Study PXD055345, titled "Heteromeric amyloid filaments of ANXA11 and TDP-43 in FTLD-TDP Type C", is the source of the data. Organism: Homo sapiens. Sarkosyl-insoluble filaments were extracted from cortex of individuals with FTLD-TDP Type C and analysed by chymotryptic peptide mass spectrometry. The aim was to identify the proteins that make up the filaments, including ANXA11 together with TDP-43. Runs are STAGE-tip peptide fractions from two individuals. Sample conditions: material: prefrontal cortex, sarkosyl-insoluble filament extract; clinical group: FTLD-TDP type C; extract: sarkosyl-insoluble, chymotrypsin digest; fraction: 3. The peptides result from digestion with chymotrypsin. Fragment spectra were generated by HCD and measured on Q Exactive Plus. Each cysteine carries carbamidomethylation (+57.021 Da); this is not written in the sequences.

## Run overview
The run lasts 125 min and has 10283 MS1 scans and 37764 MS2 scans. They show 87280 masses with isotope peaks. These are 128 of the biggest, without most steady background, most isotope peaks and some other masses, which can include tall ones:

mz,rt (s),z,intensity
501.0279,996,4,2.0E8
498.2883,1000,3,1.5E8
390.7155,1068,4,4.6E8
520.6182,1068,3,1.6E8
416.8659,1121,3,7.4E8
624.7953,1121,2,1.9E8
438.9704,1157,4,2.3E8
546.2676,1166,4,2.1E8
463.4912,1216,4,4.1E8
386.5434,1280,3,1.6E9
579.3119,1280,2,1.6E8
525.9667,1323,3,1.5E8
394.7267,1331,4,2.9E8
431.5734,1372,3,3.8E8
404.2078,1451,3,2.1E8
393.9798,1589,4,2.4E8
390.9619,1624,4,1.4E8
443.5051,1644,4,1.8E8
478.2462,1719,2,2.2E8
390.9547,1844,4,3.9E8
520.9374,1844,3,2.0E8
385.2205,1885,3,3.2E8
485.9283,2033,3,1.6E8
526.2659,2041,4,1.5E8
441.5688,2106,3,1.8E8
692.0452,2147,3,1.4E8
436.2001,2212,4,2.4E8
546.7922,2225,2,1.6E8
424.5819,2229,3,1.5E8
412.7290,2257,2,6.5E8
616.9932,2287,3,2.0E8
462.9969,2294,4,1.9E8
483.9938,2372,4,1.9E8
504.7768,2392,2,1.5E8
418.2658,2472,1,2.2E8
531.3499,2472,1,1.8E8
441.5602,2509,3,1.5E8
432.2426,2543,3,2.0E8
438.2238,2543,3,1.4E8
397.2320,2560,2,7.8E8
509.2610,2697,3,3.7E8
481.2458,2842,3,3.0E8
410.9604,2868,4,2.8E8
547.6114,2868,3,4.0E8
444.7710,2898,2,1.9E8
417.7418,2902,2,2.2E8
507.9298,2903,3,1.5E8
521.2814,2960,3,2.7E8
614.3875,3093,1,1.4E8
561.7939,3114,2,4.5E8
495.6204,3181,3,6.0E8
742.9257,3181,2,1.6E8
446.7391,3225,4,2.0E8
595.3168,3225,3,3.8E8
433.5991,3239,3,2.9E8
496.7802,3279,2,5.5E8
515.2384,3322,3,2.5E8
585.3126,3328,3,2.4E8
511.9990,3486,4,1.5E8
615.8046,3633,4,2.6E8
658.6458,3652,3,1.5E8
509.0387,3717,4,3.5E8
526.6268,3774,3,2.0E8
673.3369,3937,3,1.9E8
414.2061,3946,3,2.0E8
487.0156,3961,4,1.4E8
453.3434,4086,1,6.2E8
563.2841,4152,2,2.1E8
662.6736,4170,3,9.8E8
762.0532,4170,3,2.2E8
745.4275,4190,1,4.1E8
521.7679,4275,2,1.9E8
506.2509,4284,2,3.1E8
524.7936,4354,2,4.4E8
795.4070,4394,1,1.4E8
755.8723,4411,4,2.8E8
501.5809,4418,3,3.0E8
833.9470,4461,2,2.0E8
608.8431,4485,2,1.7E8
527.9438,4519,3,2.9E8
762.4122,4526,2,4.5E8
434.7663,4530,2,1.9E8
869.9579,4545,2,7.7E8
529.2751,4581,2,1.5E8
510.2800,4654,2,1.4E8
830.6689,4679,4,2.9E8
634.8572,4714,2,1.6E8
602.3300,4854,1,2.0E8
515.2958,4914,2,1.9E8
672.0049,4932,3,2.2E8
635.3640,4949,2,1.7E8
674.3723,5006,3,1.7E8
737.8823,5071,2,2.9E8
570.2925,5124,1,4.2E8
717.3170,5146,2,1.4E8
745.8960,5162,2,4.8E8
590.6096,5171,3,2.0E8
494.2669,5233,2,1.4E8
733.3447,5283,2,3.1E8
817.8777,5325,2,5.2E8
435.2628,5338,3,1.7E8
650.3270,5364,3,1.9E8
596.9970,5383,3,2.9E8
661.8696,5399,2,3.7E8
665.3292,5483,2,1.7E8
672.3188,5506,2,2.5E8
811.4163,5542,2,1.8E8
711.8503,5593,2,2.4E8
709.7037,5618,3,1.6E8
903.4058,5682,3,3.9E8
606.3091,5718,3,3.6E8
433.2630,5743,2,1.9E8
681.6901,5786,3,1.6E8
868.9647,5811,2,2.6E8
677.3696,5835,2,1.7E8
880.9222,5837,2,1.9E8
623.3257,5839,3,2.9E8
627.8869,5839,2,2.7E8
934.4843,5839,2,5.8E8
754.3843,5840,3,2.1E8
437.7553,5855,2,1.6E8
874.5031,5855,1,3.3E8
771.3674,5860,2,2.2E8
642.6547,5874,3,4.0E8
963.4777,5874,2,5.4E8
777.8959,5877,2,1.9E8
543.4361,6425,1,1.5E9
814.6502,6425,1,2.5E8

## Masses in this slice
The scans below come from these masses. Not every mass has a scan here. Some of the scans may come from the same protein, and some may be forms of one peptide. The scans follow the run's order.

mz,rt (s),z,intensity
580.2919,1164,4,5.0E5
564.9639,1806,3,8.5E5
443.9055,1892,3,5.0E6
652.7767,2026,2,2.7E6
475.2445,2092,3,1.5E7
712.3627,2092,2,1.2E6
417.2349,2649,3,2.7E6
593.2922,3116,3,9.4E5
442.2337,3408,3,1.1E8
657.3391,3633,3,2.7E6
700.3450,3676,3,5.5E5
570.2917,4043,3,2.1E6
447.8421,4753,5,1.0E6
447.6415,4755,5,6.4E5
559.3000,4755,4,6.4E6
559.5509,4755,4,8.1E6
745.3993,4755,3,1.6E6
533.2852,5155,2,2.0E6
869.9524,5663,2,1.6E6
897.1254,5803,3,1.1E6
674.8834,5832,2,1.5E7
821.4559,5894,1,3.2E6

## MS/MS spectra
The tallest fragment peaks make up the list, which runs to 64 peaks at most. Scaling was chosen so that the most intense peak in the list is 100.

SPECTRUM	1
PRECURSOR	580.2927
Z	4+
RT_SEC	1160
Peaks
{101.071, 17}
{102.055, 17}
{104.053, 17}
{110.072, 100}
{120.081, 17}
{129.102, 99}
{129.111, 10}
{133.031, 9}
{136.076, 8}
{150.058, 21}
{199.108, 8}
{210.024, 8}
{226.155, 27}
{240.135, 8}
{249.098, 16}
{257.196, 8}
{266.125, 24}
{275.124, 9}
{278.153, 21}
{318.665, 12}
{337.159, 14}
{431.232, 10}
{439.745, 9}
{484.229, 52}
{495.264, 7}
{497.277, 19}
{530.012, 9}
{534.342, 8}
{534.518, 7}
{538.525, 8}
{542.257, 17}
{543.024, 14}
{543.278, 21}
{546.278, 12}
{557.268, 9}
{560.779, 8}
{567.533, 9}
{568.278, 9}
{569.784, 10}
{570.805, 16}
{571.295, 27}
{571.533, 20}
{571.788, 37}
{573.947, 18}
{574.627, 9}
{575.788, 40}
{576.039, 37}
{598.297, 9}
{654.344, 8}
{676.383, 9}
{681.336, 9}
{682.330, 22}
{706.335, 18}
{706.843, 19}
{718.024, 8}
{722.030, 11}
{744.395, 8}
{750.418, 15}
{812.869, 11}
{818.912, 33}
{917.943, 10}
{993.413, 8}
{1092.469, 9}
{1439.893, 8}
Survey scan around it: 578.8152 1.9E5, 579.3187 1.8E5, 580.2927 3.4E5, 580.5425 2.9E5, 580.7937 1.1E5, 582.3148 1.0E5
Candidates:
1. HQAFPTPKSESTEQSEKKKM: 0.99
Protein: Atlastin-1 (ATL1, Q8WXF7)
Matched peaks: 101.071 (Q immonium) | 102.055 (E immonium) | 104.053 (M immonium) | 110.072 (H immonium) | 120.081 (F immonium) | 150.058 (y1) | 199.108 (internal PT) | 226.155 (internal PK) | 249.098 (b2-NH3) | 257.196 (internal KK) | 266.125 (b2) | 278.153 (y2) | 337.159 (b3) | 431.232 (y7-NH3++) | 439.745 (y7++) | 484.229 (b4) | 534.342 (y4) | 546.278 (y14+++) | 575.788 (precursor-H2O++++) | 576.039 (precursor-NH3++++) | 598.297 (y10++) | 682.330 (b6) | 706.335 (y12++) | 706.843 (y12++ 13C) | 750.418 (y6) | 818.912 (y14++)

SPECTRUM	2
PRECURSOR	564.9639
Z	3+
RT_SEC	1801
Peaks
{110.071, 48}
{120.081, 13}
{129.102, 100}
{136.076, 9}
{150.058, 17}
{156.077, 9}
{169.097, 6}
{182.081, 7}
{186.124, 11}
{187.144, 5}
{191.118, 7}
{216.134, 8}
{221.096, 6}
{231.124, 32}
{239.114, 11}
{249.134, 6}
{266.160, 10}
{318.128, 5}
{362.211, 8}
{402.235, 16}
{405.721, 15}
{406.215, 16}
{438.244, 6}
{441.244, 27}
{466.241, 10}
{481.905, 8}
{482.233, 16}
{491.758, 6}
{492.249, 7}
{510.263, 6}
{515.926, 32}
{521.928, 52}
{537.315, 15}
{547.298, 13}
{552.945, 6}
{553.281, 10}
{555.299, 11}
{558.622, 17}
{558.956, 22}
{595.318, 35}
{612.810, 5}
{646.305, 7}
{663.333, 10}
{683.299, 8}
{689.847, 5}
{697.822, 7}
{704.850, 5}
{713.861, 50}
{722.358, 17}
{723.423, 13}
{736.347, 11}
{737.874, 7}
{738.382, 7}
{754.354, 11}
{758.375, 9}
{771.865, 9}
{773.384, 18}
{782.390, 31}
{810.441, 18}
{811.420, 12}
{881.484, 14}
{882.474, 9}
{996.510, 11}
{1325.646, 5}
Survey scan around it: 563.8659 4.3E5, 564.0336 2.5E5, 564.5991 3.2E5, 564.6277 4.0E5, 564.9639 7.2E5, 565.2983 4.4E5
Candidates: no peptide assigned

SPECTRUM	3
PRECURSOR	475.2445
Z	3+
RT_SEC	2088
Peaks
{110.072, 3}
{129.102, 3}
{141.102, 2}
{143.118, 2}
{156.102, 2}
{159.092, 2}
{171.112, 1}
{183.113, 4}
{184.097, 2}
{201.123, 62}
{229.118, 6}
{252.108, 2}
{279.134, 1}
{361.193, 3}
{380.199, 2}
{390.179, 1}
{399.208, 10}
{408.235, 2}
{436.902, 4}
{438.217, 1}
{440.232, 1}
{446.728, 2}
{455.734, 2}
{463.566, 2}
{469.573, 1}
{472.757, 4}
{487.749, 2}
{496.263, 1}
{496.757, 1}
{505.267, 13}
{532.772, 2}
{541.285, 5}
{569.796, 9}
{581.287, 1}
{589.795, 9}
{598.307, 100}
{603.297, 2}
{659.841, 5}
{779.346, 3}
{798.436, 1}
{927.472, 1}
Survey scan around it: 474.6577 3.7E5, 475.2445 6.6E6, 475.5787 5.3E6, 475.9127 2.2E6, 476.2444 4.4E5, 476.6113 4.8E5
Candidates:
1. DLGGHEQARRVW: 0.90
Protein: Small COPII coat GTPase SAR1A (SAR1A, Q9NR31)
Matched peaks: 110.072 (H immonium) | 143.118 (internal LG-CO) | 159.092 (W immonium) | 171.112 (internal LG) | 201.123 (a2) | 229.118 (b2) | 252.108 (internal GGH) | 380.199 (y9+++) | 399.208 (y10+++) | 408.235 (y6++) | 436.902 (y11+++) | 469.573 (precursor-NH3+++) | 472.757 (y7++) | 532.772 (y8-NH3++) | 541.285 (y8++) | 569.796 (y9++) | 589.795 (y10-NH3++) | 598.307 (y10++) | 798.436 (y6-NH3) | 927.472 (y7-NH3)

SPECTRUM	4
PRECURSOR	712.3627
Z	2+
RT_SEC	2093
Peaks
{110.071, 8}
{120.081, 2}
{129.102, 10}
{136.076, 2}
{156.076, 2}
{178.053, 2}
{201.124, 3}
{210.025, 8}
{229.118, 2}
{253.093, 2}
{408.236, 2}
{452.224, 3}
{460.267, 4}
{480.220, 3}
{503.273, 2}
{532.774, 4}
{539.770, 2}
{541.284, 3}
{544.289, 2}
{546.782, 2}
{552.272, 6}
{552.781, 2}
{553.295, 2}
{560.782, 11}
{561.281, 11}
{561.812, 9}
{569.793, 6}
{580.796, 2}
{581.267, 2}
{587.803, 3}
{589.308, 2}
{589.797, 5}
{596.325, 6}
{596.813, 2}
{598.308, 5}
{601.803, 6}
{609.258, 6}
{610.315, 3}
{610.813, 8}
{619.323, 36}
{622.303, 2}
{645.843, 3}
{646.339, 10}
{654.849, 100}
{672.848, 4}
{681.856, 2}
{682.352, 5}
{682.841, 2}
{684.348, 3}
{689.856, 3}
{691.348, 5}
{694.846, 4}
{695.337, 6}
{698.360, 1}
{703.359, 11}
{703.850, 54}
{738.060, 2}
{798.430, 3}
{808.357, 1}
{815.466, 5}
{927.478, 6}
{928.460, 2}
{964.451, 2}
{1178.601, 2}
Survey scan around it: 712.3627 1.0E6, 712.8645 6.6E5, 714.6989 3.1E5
Same neutral mass as scan 3, at another charge and at about the same time. The peaks in common include that scan's b2, y6++, y8++, y9++ and y10++.
Candidates:
1. DLGGHEQARRVW: 0.99
Protein: Small COPII coat GTPase SAR1A (SAR1A, Q9NR31)
Matched peaks: 110.071 (H immonium) | 201.124 (a2) | 229.118 (b2) | 408.236 (y6++) | 452.224 (a5) | 460.267 (y3) | 480.220 (b5) | 532.774 (y8-NH3++) | 541.284 (y8++) | 552.272 (b10-NH3++) | 560.782 (b10++) | 561.281 (y9-NH3++) | 569.793 (y9++) | 581.267 (a6) | 589.308 (y10-H2O++) | 589.797 (y10-NH3++) | 598.308 (y10++) | 601.803 (b11-NH3++) | 609.258 (b6) | 610.315 (b11++) | 645.843 (y11-H2O++) | 646.339 (y11-NH3++) | 654.849 (y11++) | 703.359 (precursor-H2O++) | 703.850 (precursor-NH3++) | 798.430 (y6-NH3) | 808.357 (b8) | 815.466 (y6) | 927.478 (y7-NH3) | 964.451 (b9)

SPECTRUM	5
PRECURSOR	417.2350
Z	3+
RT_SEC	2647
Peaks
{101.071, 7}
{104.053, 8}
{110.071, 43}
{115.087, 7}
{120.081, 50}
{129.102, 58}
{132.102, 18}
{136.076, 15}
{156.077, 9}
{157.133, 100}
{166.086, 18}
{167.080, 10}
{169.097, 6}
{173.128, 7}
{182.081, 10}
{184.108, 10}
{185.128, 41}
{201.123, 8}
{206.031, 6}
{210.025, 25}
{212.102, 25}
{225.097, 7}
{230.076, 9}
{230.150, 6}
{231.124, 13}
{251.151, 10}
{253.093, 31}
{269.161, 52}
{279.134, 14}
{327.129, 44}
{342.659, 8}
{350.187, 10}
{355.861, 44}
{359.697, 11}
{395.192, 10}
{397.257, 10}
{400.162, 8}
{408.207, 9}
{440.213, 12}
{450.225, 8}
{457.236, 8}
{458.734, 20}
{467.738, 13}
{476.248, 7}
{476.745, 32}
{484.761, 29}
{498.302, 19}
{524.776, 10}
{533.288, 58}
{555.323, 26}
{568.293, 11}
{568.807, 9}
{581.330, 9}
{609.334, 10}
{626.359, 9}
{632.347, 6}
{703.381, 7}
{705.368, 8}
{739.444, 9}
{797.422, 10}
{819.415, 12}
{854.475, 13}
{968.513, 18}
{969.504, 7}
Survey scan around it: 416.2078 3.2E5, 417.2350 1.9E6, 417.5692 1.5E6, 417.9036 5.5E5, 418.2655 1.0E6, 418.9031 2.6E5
Candidates:
1. LAPNDLQTKHL: 0.99
Protein: Atlastin-1 (ATL1, Q8WXF7)
Matched peaks: 101.071 (Q immonium) | 110.071 (H immonium) | 132.102 (y1) | 157.133 (a2) | 185.128 (b2) | 251.151 (y2-H2O) | 269.161 (y2) | 327.129 (internal PND) | 355.861 (y9+++) | 397.257 (y3) | 440.213 (internal PNDL) | 476.248 (y8-NH3++) | 484.761 (y8++) | 498.302 (y4) | 524.776 (y9-NH3++) | 533.288 (y9++) | 568.807 (y10++) | 609.334 (y5-NH3) | 626.359 (y5) | 739.444 (y6) | 854.475 (y7) | 968.513 (y8)

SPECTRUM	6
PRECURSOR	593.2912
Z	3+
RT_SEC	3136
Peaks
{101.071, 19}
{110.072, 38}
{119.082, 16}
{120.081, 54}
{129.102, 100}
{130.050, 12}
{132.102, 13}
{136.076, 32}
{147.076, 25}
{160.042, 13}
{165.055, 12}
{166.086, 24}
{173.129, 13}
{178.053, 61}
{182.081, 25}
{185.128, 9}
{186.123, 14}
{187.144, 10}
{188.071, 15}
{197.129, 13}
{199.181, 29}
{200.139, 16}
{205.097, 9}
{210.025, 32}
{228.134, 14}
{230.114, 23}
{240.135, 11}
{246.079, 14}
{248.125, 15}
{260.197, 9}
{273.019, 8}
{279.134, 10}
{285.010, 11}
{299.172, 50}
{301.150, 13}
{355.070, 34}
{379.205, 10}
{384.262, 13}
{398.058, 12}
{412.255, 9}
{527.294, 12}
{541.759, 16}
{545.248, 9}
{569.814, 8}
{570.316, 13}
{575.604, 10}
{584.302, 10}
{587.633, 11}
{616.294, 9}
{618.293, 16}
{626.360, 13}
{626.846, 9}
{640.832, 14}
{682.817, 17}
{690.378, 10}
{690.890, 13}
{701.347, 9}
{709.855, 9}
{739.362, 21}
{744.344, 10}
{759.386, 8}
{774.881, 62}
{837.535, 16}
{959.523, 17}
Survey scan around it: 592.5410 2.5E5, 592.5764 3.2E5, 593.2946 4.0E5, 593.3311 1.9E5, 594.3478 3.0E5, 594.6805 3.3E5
Candidates:
1. TQALESHAEGFRERF: 0.90
Protein: Mannosyl-oligosaccharide glucosidase (MOGS, Q13724)
Matched peaks: 101.071 (Q immonium) | 110.072 (H immonium) | 120.081 (F immonium) | 166.086 (y1) | 230.114 (b2) | 301.150 (b3) | 618.293 (y10++) | 682.817 (y11++) | 739.362 (y12++) | 774.881 (y13++)

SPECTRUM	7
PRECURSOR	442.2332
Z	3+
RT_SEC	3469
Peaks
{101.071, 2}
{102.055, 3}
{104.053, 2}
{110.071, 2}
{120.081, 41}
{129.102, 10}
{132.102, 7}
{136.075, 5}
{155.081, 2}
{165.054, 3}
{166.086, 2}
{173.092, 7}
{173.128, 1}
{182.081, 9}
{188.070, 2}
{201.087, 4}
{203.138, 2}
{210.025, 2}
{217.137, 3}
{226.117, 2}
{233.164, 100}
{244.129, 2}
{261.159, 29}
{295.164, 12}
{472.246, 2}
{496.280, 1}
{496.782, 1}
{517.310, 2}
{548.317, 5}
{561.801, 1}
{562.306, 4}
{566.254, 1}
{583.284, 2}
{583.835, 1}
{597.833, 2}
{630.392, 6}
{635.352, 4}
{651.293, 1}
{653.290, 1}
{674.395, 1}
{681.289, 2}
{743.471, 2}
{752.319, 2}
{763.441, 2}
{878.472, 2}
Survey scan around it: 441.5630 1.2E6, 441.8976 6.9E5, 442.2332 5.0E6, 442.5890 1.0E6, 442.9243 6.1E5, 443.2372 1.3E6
Candidates:
1. AEMLDKSPIRY picked at isotope +2: 0.99
Protein: Acylamino-acid-releasing enzyme (APEH, P13798)
Matched peaks: 102.055 (E immonium) | 104.053 (M immonium) | 136.075 (Y immonium) | 173.092 (a2) | 182.081 (y1) | 201.087 (b2) | 496.280 (y8++) | 496.782 (y8++ 13C) | 548.317 (y4) | 561.801 (y9++) | 562.306 (y9++ 13C) | 635.352 (y5) | 763.441 (y6) | 878.472 (y7)

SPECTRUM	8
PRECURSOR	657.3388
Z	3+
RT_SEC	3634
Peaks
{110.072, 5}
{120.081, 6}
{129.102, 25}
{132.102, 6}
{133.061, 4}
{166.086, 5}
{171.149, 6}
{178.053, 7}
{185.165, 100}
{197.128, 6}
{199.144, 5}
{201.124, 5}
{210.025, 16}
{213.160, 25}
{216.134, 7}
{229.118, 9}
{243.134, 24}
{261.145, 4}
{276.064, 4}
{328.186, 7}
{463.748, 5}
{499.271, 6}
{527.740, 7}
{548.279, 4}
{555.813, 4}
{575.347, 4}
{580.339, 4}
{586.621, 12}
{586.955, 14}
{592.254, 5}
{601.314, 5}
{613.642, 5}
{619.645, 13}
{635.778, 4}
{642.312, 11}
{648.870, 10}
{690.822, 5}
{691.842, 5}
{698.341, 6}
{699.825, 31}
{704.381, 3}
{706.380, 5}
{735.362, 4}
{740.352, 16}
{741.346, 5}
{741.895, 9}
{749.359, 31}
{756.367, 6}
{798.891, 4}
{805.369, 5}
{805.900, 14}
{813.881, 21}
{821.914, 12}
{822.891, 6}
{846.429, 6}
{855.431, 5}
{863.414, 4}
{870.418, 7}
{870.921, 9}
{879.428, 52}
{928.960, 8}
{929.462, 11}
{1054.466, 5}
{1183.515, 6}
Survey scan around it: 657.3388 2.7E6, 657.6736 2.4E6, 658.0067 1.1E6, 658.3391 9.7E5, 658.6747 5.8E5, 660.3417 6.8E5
Candidates:
1. LVDCADHSRLVESKVEL: 0.99
Protein: Small COPII coat GTPase SAR1A (SAR1A, Q9NR31)
Matched peaks: 110.072 (H immonium) | 132.102 (y1) | 185.165 (a2) | 201.124 (internal VE-CO) | 213.160 (b2) | 216.134 (internal SK) | 229.118 (internal VE) | 243.134 (y2-H2O) | 261.145 (y2) | 276.064 (internal DC) | 328.186 (b3) | 527.740 (b9++) | 548.279 (y14+++) | 580.339 (y10++) | 586.621 (y15+++) | 586.955 (y15+++ 13C) | 619.645 (y16+++) | 648.870 (y11++) | 698.341 (b12++) | 704.381 (y6) | 706.380 (y12++) | 741.895 (y13++) | 805.900 (b14++) | 821.914 (y14++) | 846.429 (b15-H2O++) | 855.431 (b15++) | 870.418 (y15-H2O++) | 870.921 (y15-NH3++) | 879.428 (y15++) | 928.960 (y16++) | 929.462 (y16++ 13C) | 1054.466 (b9)

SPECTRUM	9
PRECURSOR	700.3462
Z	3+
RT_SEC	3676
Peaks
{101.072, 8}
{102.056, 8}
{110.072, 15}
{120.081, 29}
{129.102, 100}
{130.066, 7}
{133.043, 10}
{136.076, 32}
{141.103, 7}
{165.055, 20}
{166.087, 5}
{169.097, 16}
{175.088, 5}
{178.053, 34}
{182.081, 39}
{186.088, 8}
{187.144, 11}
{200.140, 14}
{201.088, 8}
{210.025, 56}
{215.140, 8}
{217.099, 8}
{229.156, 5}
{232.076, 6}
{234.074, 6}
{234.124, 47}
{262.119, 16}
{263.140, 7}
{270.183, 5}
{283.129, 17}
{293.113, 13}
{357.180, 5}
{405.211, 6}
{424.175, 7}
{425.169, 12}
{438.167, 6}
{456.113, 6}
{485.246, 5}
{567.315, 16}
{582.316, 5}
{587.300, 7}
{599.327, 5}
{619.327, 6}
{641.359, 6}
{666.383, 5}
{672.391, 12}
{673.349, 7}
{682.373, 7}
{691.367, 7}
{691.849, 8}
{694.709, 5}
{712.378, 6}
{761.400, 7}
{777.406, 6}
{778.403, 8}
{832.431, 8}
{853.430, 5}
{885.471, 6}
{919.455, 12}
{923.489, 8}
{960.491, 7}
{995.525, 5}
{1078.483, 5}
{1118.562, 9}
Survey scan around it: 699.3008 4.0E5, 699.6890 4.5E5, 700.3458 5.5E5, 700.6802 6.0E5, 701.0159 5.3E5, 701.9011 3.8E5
Candidates:
1. NFGQVKNCEVEQVKGVTY: 0.90
Protein: Phosphatidylserine decarboxylase proenzyme, mitochondrial (PISD, Q9UG56)
Matched peaks: 101.072 (Q immonium) | 102.056 (E immonium) | 120.081 (F immonium) | 133.043 (C(cam) immonium) | 136.076 (Y immonium) | 182.081 (y1) | 234.124 (a2) | 262.119 (b2) | 283.129 (y2) | 357.180 (internal VEQ) | 567.315 (y5) | 666.383 (y6) | 919.455 (y16++) | 923.489 (y8)

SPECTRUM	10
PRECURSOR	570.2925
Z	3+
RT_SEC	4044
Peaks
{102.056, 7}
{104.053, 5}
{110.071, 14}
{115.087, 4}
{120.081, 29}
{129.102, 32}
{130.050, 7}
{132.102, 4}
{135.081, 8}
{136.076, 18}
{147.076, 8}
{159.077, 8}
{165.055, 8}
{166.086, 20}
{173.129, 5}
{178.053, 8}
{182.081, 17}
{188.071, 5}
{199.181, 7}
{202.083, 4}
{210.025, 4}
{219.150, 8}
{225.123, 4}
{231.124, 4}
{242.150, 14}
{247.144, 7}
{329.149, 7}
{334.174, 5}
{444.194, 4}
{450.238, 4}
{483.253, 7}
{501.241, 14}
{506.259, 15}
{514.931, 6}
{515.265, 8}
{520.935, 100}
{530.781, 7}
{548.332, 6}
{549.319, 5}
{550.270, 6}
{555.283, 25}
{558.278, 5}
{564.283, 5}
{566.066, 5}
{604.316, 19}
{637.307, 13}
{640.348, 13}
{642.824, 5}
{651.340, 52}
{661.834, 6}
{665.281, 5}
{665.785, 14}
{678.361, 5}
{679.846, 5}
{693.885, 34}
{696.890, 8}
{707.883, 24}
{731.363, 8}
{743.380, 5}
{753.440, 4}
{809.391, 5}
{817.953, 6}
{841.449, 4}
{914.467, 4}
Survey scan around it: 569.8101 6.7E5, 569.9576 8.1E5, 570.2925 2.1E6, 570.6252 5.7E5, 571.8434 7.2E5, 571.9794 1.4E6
Candidates:
1. TQRDLERMENIRF picked at isotope +1: 0.99
Protein: Acylamino-acid-releasing enzyme (APEH, P13798)
Matched peaks: 102.056 (E immonium) | 104.053 (M immonium) | 120.081 (F immonium) | 166.086 (y1) | 450.238 (b7++) | 483.253 (y7++) | 501.241 (b4) | 549.319 (y4) | 564.283 (precursor-NH3+++) | 604.316 (y9++) | 637.307 (b10++) | 661.834 (y10++) | 678.361 (y5) | 731.363 (y11-NH3++) | 743.380 (b6) | 809.391 (y6)

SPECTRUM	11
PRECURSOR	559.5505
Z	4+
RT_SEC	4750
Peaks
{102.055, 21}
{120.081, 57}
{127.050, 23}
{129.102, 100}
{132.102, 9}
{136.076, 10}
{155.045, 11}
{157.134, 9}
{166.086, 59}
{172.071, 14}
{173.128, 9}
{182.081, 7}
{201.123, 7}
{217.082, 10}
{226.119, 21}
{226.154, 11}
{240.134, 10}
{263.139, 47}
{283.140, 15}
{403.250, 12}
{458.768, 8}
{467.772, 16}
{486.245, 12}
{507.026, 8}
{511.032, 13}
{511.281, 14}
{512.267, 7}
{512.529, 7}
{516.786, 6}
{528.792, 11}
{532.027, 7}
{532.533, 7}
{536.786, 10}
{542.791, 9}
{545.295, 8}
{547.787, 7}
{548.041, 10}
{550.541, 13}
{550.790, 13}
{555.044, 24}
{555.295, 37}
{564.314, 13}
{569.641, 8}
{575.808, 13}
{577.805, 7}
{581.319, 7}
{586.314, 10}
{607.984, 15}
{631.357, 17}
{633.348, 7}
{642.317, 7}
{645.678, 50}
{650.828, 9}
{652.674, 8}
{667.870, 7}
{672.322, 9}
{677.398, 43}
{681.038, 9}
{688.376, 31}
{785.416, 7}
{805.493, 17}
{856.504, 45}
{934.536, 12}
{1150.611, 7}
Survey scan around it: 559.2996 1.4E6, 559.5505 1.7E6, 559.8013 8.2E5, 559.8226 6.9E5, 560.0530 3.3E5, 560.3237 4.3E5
Candidates:
1. GNKIDRTDAISEEKLREIF picked at isotope +1: 0.99
Protein: Small COPII coat GTPase SAR1A (SAR1A, Q9NR31)
Matched peaks: 102.055 (E immonium) | 120.081 (F immonium) | 155.045 (b2-NH3) | 166.086 (y1) | 172.071 (b2) | 173.128 (internal IS-CO) | 201.123 (internal IS) | 217.082 (internal TD) | 283.140 (b3-NH3) | 403.250 (y6++) | 458.768 (y7-H2O++) | 467.772 (y7++) | 486.245 (b9++) | 542.791 (b10++) | 555.044 (precursor-NH3++++) | 555.295 (precursor-NH3++++ 13C) | 564.314 (y4) | 569.641 (y14+++) | 575.808 (y9++) | 607.984 (y15+++) | 642.317 (b12-NH3++) | 645.678 (y16+++) | 650.828 (b12++) | 652.674 (b17+++) | 667.870 (y11++) | 677.398 (y5) | 688.376 (y17+++) | 805.493 (y6) | 934.536 (y7) | 1150.611 (y9)

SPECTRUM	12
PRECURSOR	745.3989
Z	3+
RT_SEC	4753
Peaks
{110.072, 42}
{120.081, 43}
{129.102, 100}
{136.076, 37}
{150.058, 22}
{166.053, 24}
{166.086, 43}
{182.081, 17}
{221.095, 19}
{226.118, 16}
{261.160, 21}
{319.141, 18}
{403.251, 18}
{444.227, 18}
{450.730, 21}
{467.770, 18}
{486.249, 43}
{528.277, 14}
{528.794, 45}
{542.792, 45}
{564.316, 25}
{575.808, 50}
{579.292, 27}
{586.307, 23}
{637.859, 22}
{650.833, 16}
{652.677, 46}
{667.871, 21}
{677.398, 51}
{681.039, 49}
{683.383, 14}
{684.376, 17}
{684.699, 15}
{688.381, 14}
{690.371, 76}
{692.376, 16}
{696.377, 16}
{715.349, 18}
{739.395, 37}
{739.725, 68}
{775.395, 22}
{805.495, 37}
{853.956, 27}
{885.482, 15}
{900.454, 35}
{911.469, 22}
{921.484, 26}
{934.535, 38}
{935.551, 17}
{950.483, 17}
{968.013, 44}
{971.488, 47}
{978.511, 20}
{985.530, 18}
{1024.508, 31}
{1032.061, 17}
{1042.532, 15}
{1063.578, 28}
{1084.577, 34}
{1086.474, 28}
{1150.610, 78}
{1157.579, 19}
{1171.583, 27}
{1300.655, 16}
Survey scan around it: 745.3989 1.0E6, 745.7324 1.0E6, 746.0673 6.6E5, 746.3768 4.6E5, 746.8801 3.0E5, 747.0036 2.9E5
Candidates:
1. GNKIDRTDAISEEKLREIF: 0.99
Protein: Small COPII coat GTPase SAR1A (SAR1A, Q9NR31)
Matched peaks: 120.081 (F immonium) | 166.086 (y1) | 261.160 (y2-H2O) | 403.251 (y6++) | 450.730 (b8++) | 467.770 (y7++) | 486.249 (b9++) | 528.277 (b5) | 542.792 (b10++) | 564.316 (y4) | 575.808 (y9++) | 586.307 (b11++) | 650.833 (b12++) | 667.871 (y11++) | 677.398 (y5) | 684.376 (b6) | 688.381 (y17+++) | 715.349 (b13++) | 739.395 (precursor-H2O+++) | 739.725 (precursor-NH3+++) | 805.495 (y6) | 853.956 (y14++) | 900.454 (b8) | 911.469 (y15++) | 934.535 (y7) | 968.013 (y16++) | 971.488 (b9) | 978.511 (b17++) | 1032.061 (y17++) | 1063.578 (y8) | 1084.577 (b10) | 1150.610 (y9) | 1300.655 (b12)

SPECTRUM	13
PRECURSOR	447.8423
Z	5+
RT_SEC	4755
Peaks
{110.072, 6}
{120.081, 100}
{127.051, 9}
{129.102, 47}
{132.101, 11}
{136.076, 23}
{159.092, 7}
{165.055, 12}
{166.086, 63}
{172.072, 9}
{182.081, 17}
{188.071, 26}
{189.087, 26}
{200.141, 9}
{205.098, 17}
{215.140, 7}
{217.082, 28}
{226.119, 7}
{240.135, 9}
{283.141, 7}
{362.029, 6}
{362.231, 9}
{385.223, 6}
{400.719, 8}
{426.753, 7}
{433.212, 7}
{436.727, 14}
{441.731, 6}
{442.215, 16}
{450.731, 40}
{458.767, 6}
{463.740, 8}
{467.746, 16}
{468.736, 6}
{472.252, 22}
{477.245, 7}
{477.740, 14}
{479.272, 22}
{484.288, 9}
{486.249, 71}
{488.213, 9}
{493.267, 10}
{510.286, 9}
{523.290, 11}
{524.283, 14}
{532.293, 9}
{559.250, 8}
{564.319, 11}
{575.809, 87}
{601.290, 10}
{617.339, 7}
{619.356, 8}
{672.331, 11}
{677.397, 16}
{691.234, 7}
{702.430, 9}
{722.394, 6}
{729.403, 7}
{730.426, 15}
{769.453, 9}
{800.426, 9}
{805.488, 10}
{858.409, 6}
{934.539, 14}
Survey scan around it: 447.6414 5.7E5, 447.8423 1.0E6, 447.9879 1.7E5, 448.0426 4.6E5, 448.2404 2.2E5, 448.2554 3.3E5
Candidates:
1. GNKIDRTDAISEEKLREIF picked at isotope +1: 0.99
Protein: Small COPII coat GTPase SAR1A (SAR1A, Q9NR31)
Matched peaks: 120.081 (F immonium) | 166.086 (y1) | 172.072 (b2) | 189.087 (internal TD-CO) | 217.082 (internal TD) | 283.141 (b3-NH3) | 385.223 (internal IDR) | 442.215 (b8-NH3++) | 450.731 (b8++) | 458.767 (y7-H2O++) | 477.245 (b9-H2O++) | 477.740 (b9-NH3++) | 486.249 (b9++) | 488.213 (internal DRTD) | 523.290 (y8-H2O++) | 532.293 (y8++) | 564.319 (y4) | 575.809 (y9++) | 677.397 (y5) | 805.488 (y6) | 934.539 (y7)

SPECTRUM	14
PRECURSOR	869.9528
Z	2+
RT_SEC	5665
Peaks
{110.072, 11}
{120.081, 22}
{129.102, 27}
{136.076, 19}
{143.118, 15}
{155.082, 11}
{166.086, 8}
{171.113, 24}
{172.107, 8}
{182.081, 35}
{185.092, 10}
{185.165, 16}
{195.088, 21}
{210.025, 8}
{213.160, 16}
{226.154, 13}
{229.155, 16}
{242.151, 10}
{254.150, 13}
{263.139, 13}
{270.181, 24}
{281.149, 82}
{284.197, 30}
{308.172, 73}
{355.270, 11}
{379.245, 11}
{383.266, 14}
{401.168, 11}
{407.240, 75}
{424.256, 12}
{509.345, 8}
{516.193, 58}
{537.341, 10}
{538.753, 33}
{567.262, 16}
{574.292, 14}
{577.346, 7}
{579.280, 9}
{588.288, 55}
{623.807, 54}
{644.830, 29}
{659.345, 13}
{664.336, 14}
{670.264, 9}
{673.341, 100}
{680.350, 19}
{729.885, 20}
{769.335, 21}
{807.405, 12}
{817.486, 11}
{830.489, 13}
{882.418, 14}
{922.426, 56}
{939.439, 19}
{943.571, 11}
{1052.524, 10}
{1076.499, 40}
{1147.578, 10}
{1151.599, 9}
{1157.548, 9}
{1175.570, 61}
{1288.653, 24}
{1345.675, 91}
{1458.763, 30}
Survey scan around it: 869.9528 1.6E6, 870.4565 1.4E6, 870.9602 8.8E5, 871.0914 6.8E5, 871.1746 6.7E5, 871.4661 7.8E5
Candidates:
1. GHLVPSSEDPGVLGIVY: 0.99
Protein: Protoporphyrinogen oxidase (PPOX, P50336)
Matched peaks: 110.072 (H immonium) | 136.076 (Y immonium) | 143.118 (internal LG-CO) | 155.082 (internal PG) | 171.113 (internal LG) | 182.081 (y1) | 185.092 (internal PS) | 185.165 (internal LV-CO) | 195.088 (b2) | 213.160 (internal LV) | 254.150 (internal PGV) | 263.139 (y2-H2O) | 270.181 (internal GVL) | 281.149 (y2) | 284.197 (internal LGI) | 308.172 (b3) | 379.245 (a4) | 383.266 (internal VLGI) | 401.168 (internal PSSE) | 407.240 (b4) | 424.256 (internal PGVLG) | 516.193 (internal PSSED) | 537.341 (internal PGVLGI) | 538.753 (b11++) | 579.280 (b12-H2O++) | 588.288 (b12++) | 644.830 (b13++) | 664.336 (b14-H2O++) | 673.341 (b14++) | 729.885 (b15++) | 807.405 (b8) | 817.486 (y8) | 922.426 (b9) | 1076.499 (b11) | 1147.578 (a12) | 1157.548 (b12-H2O) | 1175.570 (b12) | 1288.653 (b13) | 1345.675 (b14) | 1458.763 (b15)

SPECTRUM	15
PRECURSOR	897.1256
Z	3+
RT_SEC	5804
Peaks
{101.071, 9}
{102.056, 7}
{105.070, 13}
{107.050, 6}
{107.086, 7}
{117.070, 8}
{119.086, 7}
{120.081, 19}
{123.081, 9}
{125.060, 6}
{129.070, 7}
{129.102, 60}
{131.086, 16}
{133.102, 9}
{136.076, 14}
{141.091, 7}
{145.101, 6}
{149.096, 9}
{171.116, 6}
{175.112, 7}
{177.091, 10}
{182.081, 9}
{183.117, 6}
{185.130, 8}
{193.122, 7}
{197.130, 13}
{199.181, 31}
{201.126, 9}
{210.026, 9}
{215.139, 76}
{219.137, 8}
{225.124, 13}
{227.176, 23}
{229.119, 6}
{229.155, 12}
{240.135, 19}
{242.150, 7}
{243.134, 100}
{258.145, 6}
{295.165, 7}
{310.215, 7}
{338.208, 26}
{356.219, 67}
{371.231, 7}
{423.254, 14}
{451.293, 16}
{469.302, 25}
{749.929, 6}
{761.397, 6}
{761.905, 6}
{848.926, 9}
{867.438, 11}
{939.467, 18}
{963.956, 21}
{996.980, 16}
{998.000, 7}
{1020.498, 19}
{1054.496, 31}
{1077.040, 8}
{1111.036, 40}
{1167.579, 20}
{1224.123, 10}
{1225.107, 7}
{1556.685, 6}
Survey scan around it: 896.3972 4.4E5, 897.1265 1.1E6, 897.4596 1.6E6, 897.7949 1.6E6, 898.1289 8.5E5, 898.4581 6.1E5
Candidates:
1. EIIIIDDGSPDGTRDVAEQLEKIY: 0.99
Protein: Dolichol-phosphate mannosyltransferase subunit 1 (DPM1, O60762)
Matched peaks: 101.071 (Q immonium) | 102.056 (a1) | 136.076 (Y immonium) | 182.081 (y1) | 199.181 (internal II-CO) | 215.139 (a2) | 225.124 (b2-H2O) | 227.176 (internal II) | 229.119 (internal ID) | 240.135 (internal EK-H2O) | 242.150 (internal QL) | 243.134 (b2) | 258.145 (internal EK) | 295.165 (y2) | 338.208 (b3-H2O) | 356.219 (b3) | 371.231 (internal LEK) | 451.293 (b4-H2O) | 469.302 (b4) | 761.397 (y13++) | 761.905 (y13++ 13C) | 848.926 (b16++) | 867.438 (y15++) | 939.467 (y17++) | 996.980 (y18++) | 1054.496 (y19++) | 1111.036 (y20++) | 1167.579 (y21++) | 1224.123 (y22++)

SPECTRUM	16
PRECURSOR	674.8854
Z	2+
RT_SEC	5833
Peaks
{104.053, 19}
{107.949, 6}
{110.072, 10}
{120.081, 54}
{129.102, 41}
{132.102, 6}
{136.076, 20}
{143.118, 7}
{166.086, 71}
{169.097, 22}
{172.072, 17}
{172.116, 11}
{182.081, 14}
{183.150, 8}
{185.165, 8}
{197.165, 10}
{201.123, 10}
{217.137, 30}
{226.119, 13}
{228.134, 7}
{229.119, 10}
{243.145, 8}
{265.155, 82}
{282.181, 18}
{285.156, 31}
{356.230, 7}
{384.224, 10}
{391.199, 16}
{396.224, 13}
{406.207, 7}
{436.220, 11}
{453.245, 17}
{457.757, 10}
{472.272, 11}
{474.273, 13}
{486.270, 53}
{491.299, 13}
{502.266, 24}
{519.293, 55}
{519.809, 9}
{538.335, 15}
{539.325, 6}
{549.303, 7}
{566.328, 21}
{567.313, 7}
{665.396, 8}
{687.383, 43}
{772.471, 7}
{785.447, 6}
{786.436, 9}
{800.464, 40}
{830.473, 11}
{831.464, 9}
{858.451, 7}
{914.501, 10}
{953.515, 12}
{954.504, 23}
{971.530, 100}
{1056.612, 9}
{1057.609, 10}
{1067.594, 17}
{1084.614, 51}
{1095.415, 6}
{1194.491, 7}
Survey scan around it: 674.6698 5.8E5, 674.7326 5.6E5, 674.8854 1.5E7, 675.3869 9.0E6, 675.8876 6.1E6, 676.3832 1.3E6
Candidates:
1. KNYLPAINGIVF: 0.99
Protein: Small COPII coat GTPase SAR1A (SAR1A, Q9NR31) (or a close relative)
Matched peaks: 120.081 (F immonium) | 136.076 (Y immonium) | 166.086 (y1) | 169.097 (internal PA) | 172.072 (internal NG) | 226.119 (b2-NH3) | 228.134 (internal IN) | 243.145 (b2) | 265.155 (y2) | 282.181 (internal LPA) | 285.156 (internal ING) | 384.224 (internal NGIV) | 391.199 (internal NYL) | 396.224 (internal PAIN) | 406.207 (b3) | 453.245 (internal PAING) | 457.757 (b8++) | 486.270 (b9++) | 491.299 (a4) | 502.266 (b4-NH3) | 519.293 (b4) | 549.303 (y5) | 566.328 (internal PAINGI) | 687.383 (b6) | 772.471 (a7) | 800.464 (b7) | 830.473 (y8) | 914.501 (b8) | 953.515 (b9-H2O) | 954.504 (b9-NH3) | 971.530 (b9) | 1067.594 (b10-NH3) | 1084.614 (b10)

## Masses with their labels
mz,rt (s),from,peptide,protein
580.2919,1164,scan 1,HQAFPTPKSESTEQSEKKKM,ATL1
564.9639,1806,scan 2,no label,-
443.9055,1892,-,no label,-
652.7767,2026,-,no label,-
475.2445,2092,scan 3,DLGGHEQARRVW,SAR1A
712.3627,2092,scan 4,DLGGHEQARRVW,SAR1A
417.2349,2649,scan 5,LAPNDLQTKHL,ATL1
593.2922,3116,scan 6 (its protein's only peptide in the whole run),TQALESHAEGFRERF,MOGS (rests on one peptide)
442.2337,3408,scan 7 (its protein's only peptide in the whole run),AEMLDKSPIRY picked at isotope +2,APEH (rests on one peptide)
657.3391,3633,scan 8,LVDCADHSRLVESKVEL,SAR1A
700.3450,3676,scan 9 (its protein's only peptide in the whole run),NFGQVKNCEVEQVKGVTY,PISD (rests on one peptide)
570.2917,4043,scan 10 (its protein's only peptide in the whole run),TQRDLERMENIRF picked at isotope +1,APEH (rests on one peptide)
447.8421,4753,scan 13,GNKIDRTDAISEEKLREIF picked at isotope +1,SAR1A
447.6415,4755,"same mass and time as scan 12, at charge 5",GNKIDRTDAISEEKLREIF,SAR1A
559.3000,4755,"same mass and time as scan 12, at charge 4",GNKIDRTDAISEEKLREIF,SAR1A
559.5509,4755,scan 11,GNKIDRTDAISEEKLREIF picked at isotope +1,SAR1A
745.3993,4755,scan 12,GNKIDRTDAISEEKLREIF,SAR1A
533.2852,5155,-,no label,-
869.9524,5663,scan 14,GHLVPSSEDPGVLGIVY,PPOX
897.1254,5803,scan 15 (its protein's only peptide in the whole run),EIIIIDDGSPDGTRDVAEQLEKIY,DPM1 (rests on one peptide)
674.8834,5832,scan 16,KNYLPAINGIVF,SAR1A (or a close relative)
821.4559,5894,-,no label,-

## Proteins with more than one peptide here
- Scans 1 and 5: 2 peptides of Atlastin-1 (ATL1, Q8WXF7). These scans cover residues 382-392 and 539-558 of its 558 residues.
- Scans 3, 4, 8, 11, 12, 13 and 16: 4 peptides of Small COPII coat GTPase SAR1A (SAR1A, Q9NR31). These scans cover residues 75-115 and 133-151 of its 198 residues. 1 of the peptides could also come from a close relative.
- Scans 7 and 10: 2 peptides of Acylamino-acid-releasing enzyme (APEH, P13798). These scans cover residues 51-63 and 649-659 of its 732 residues.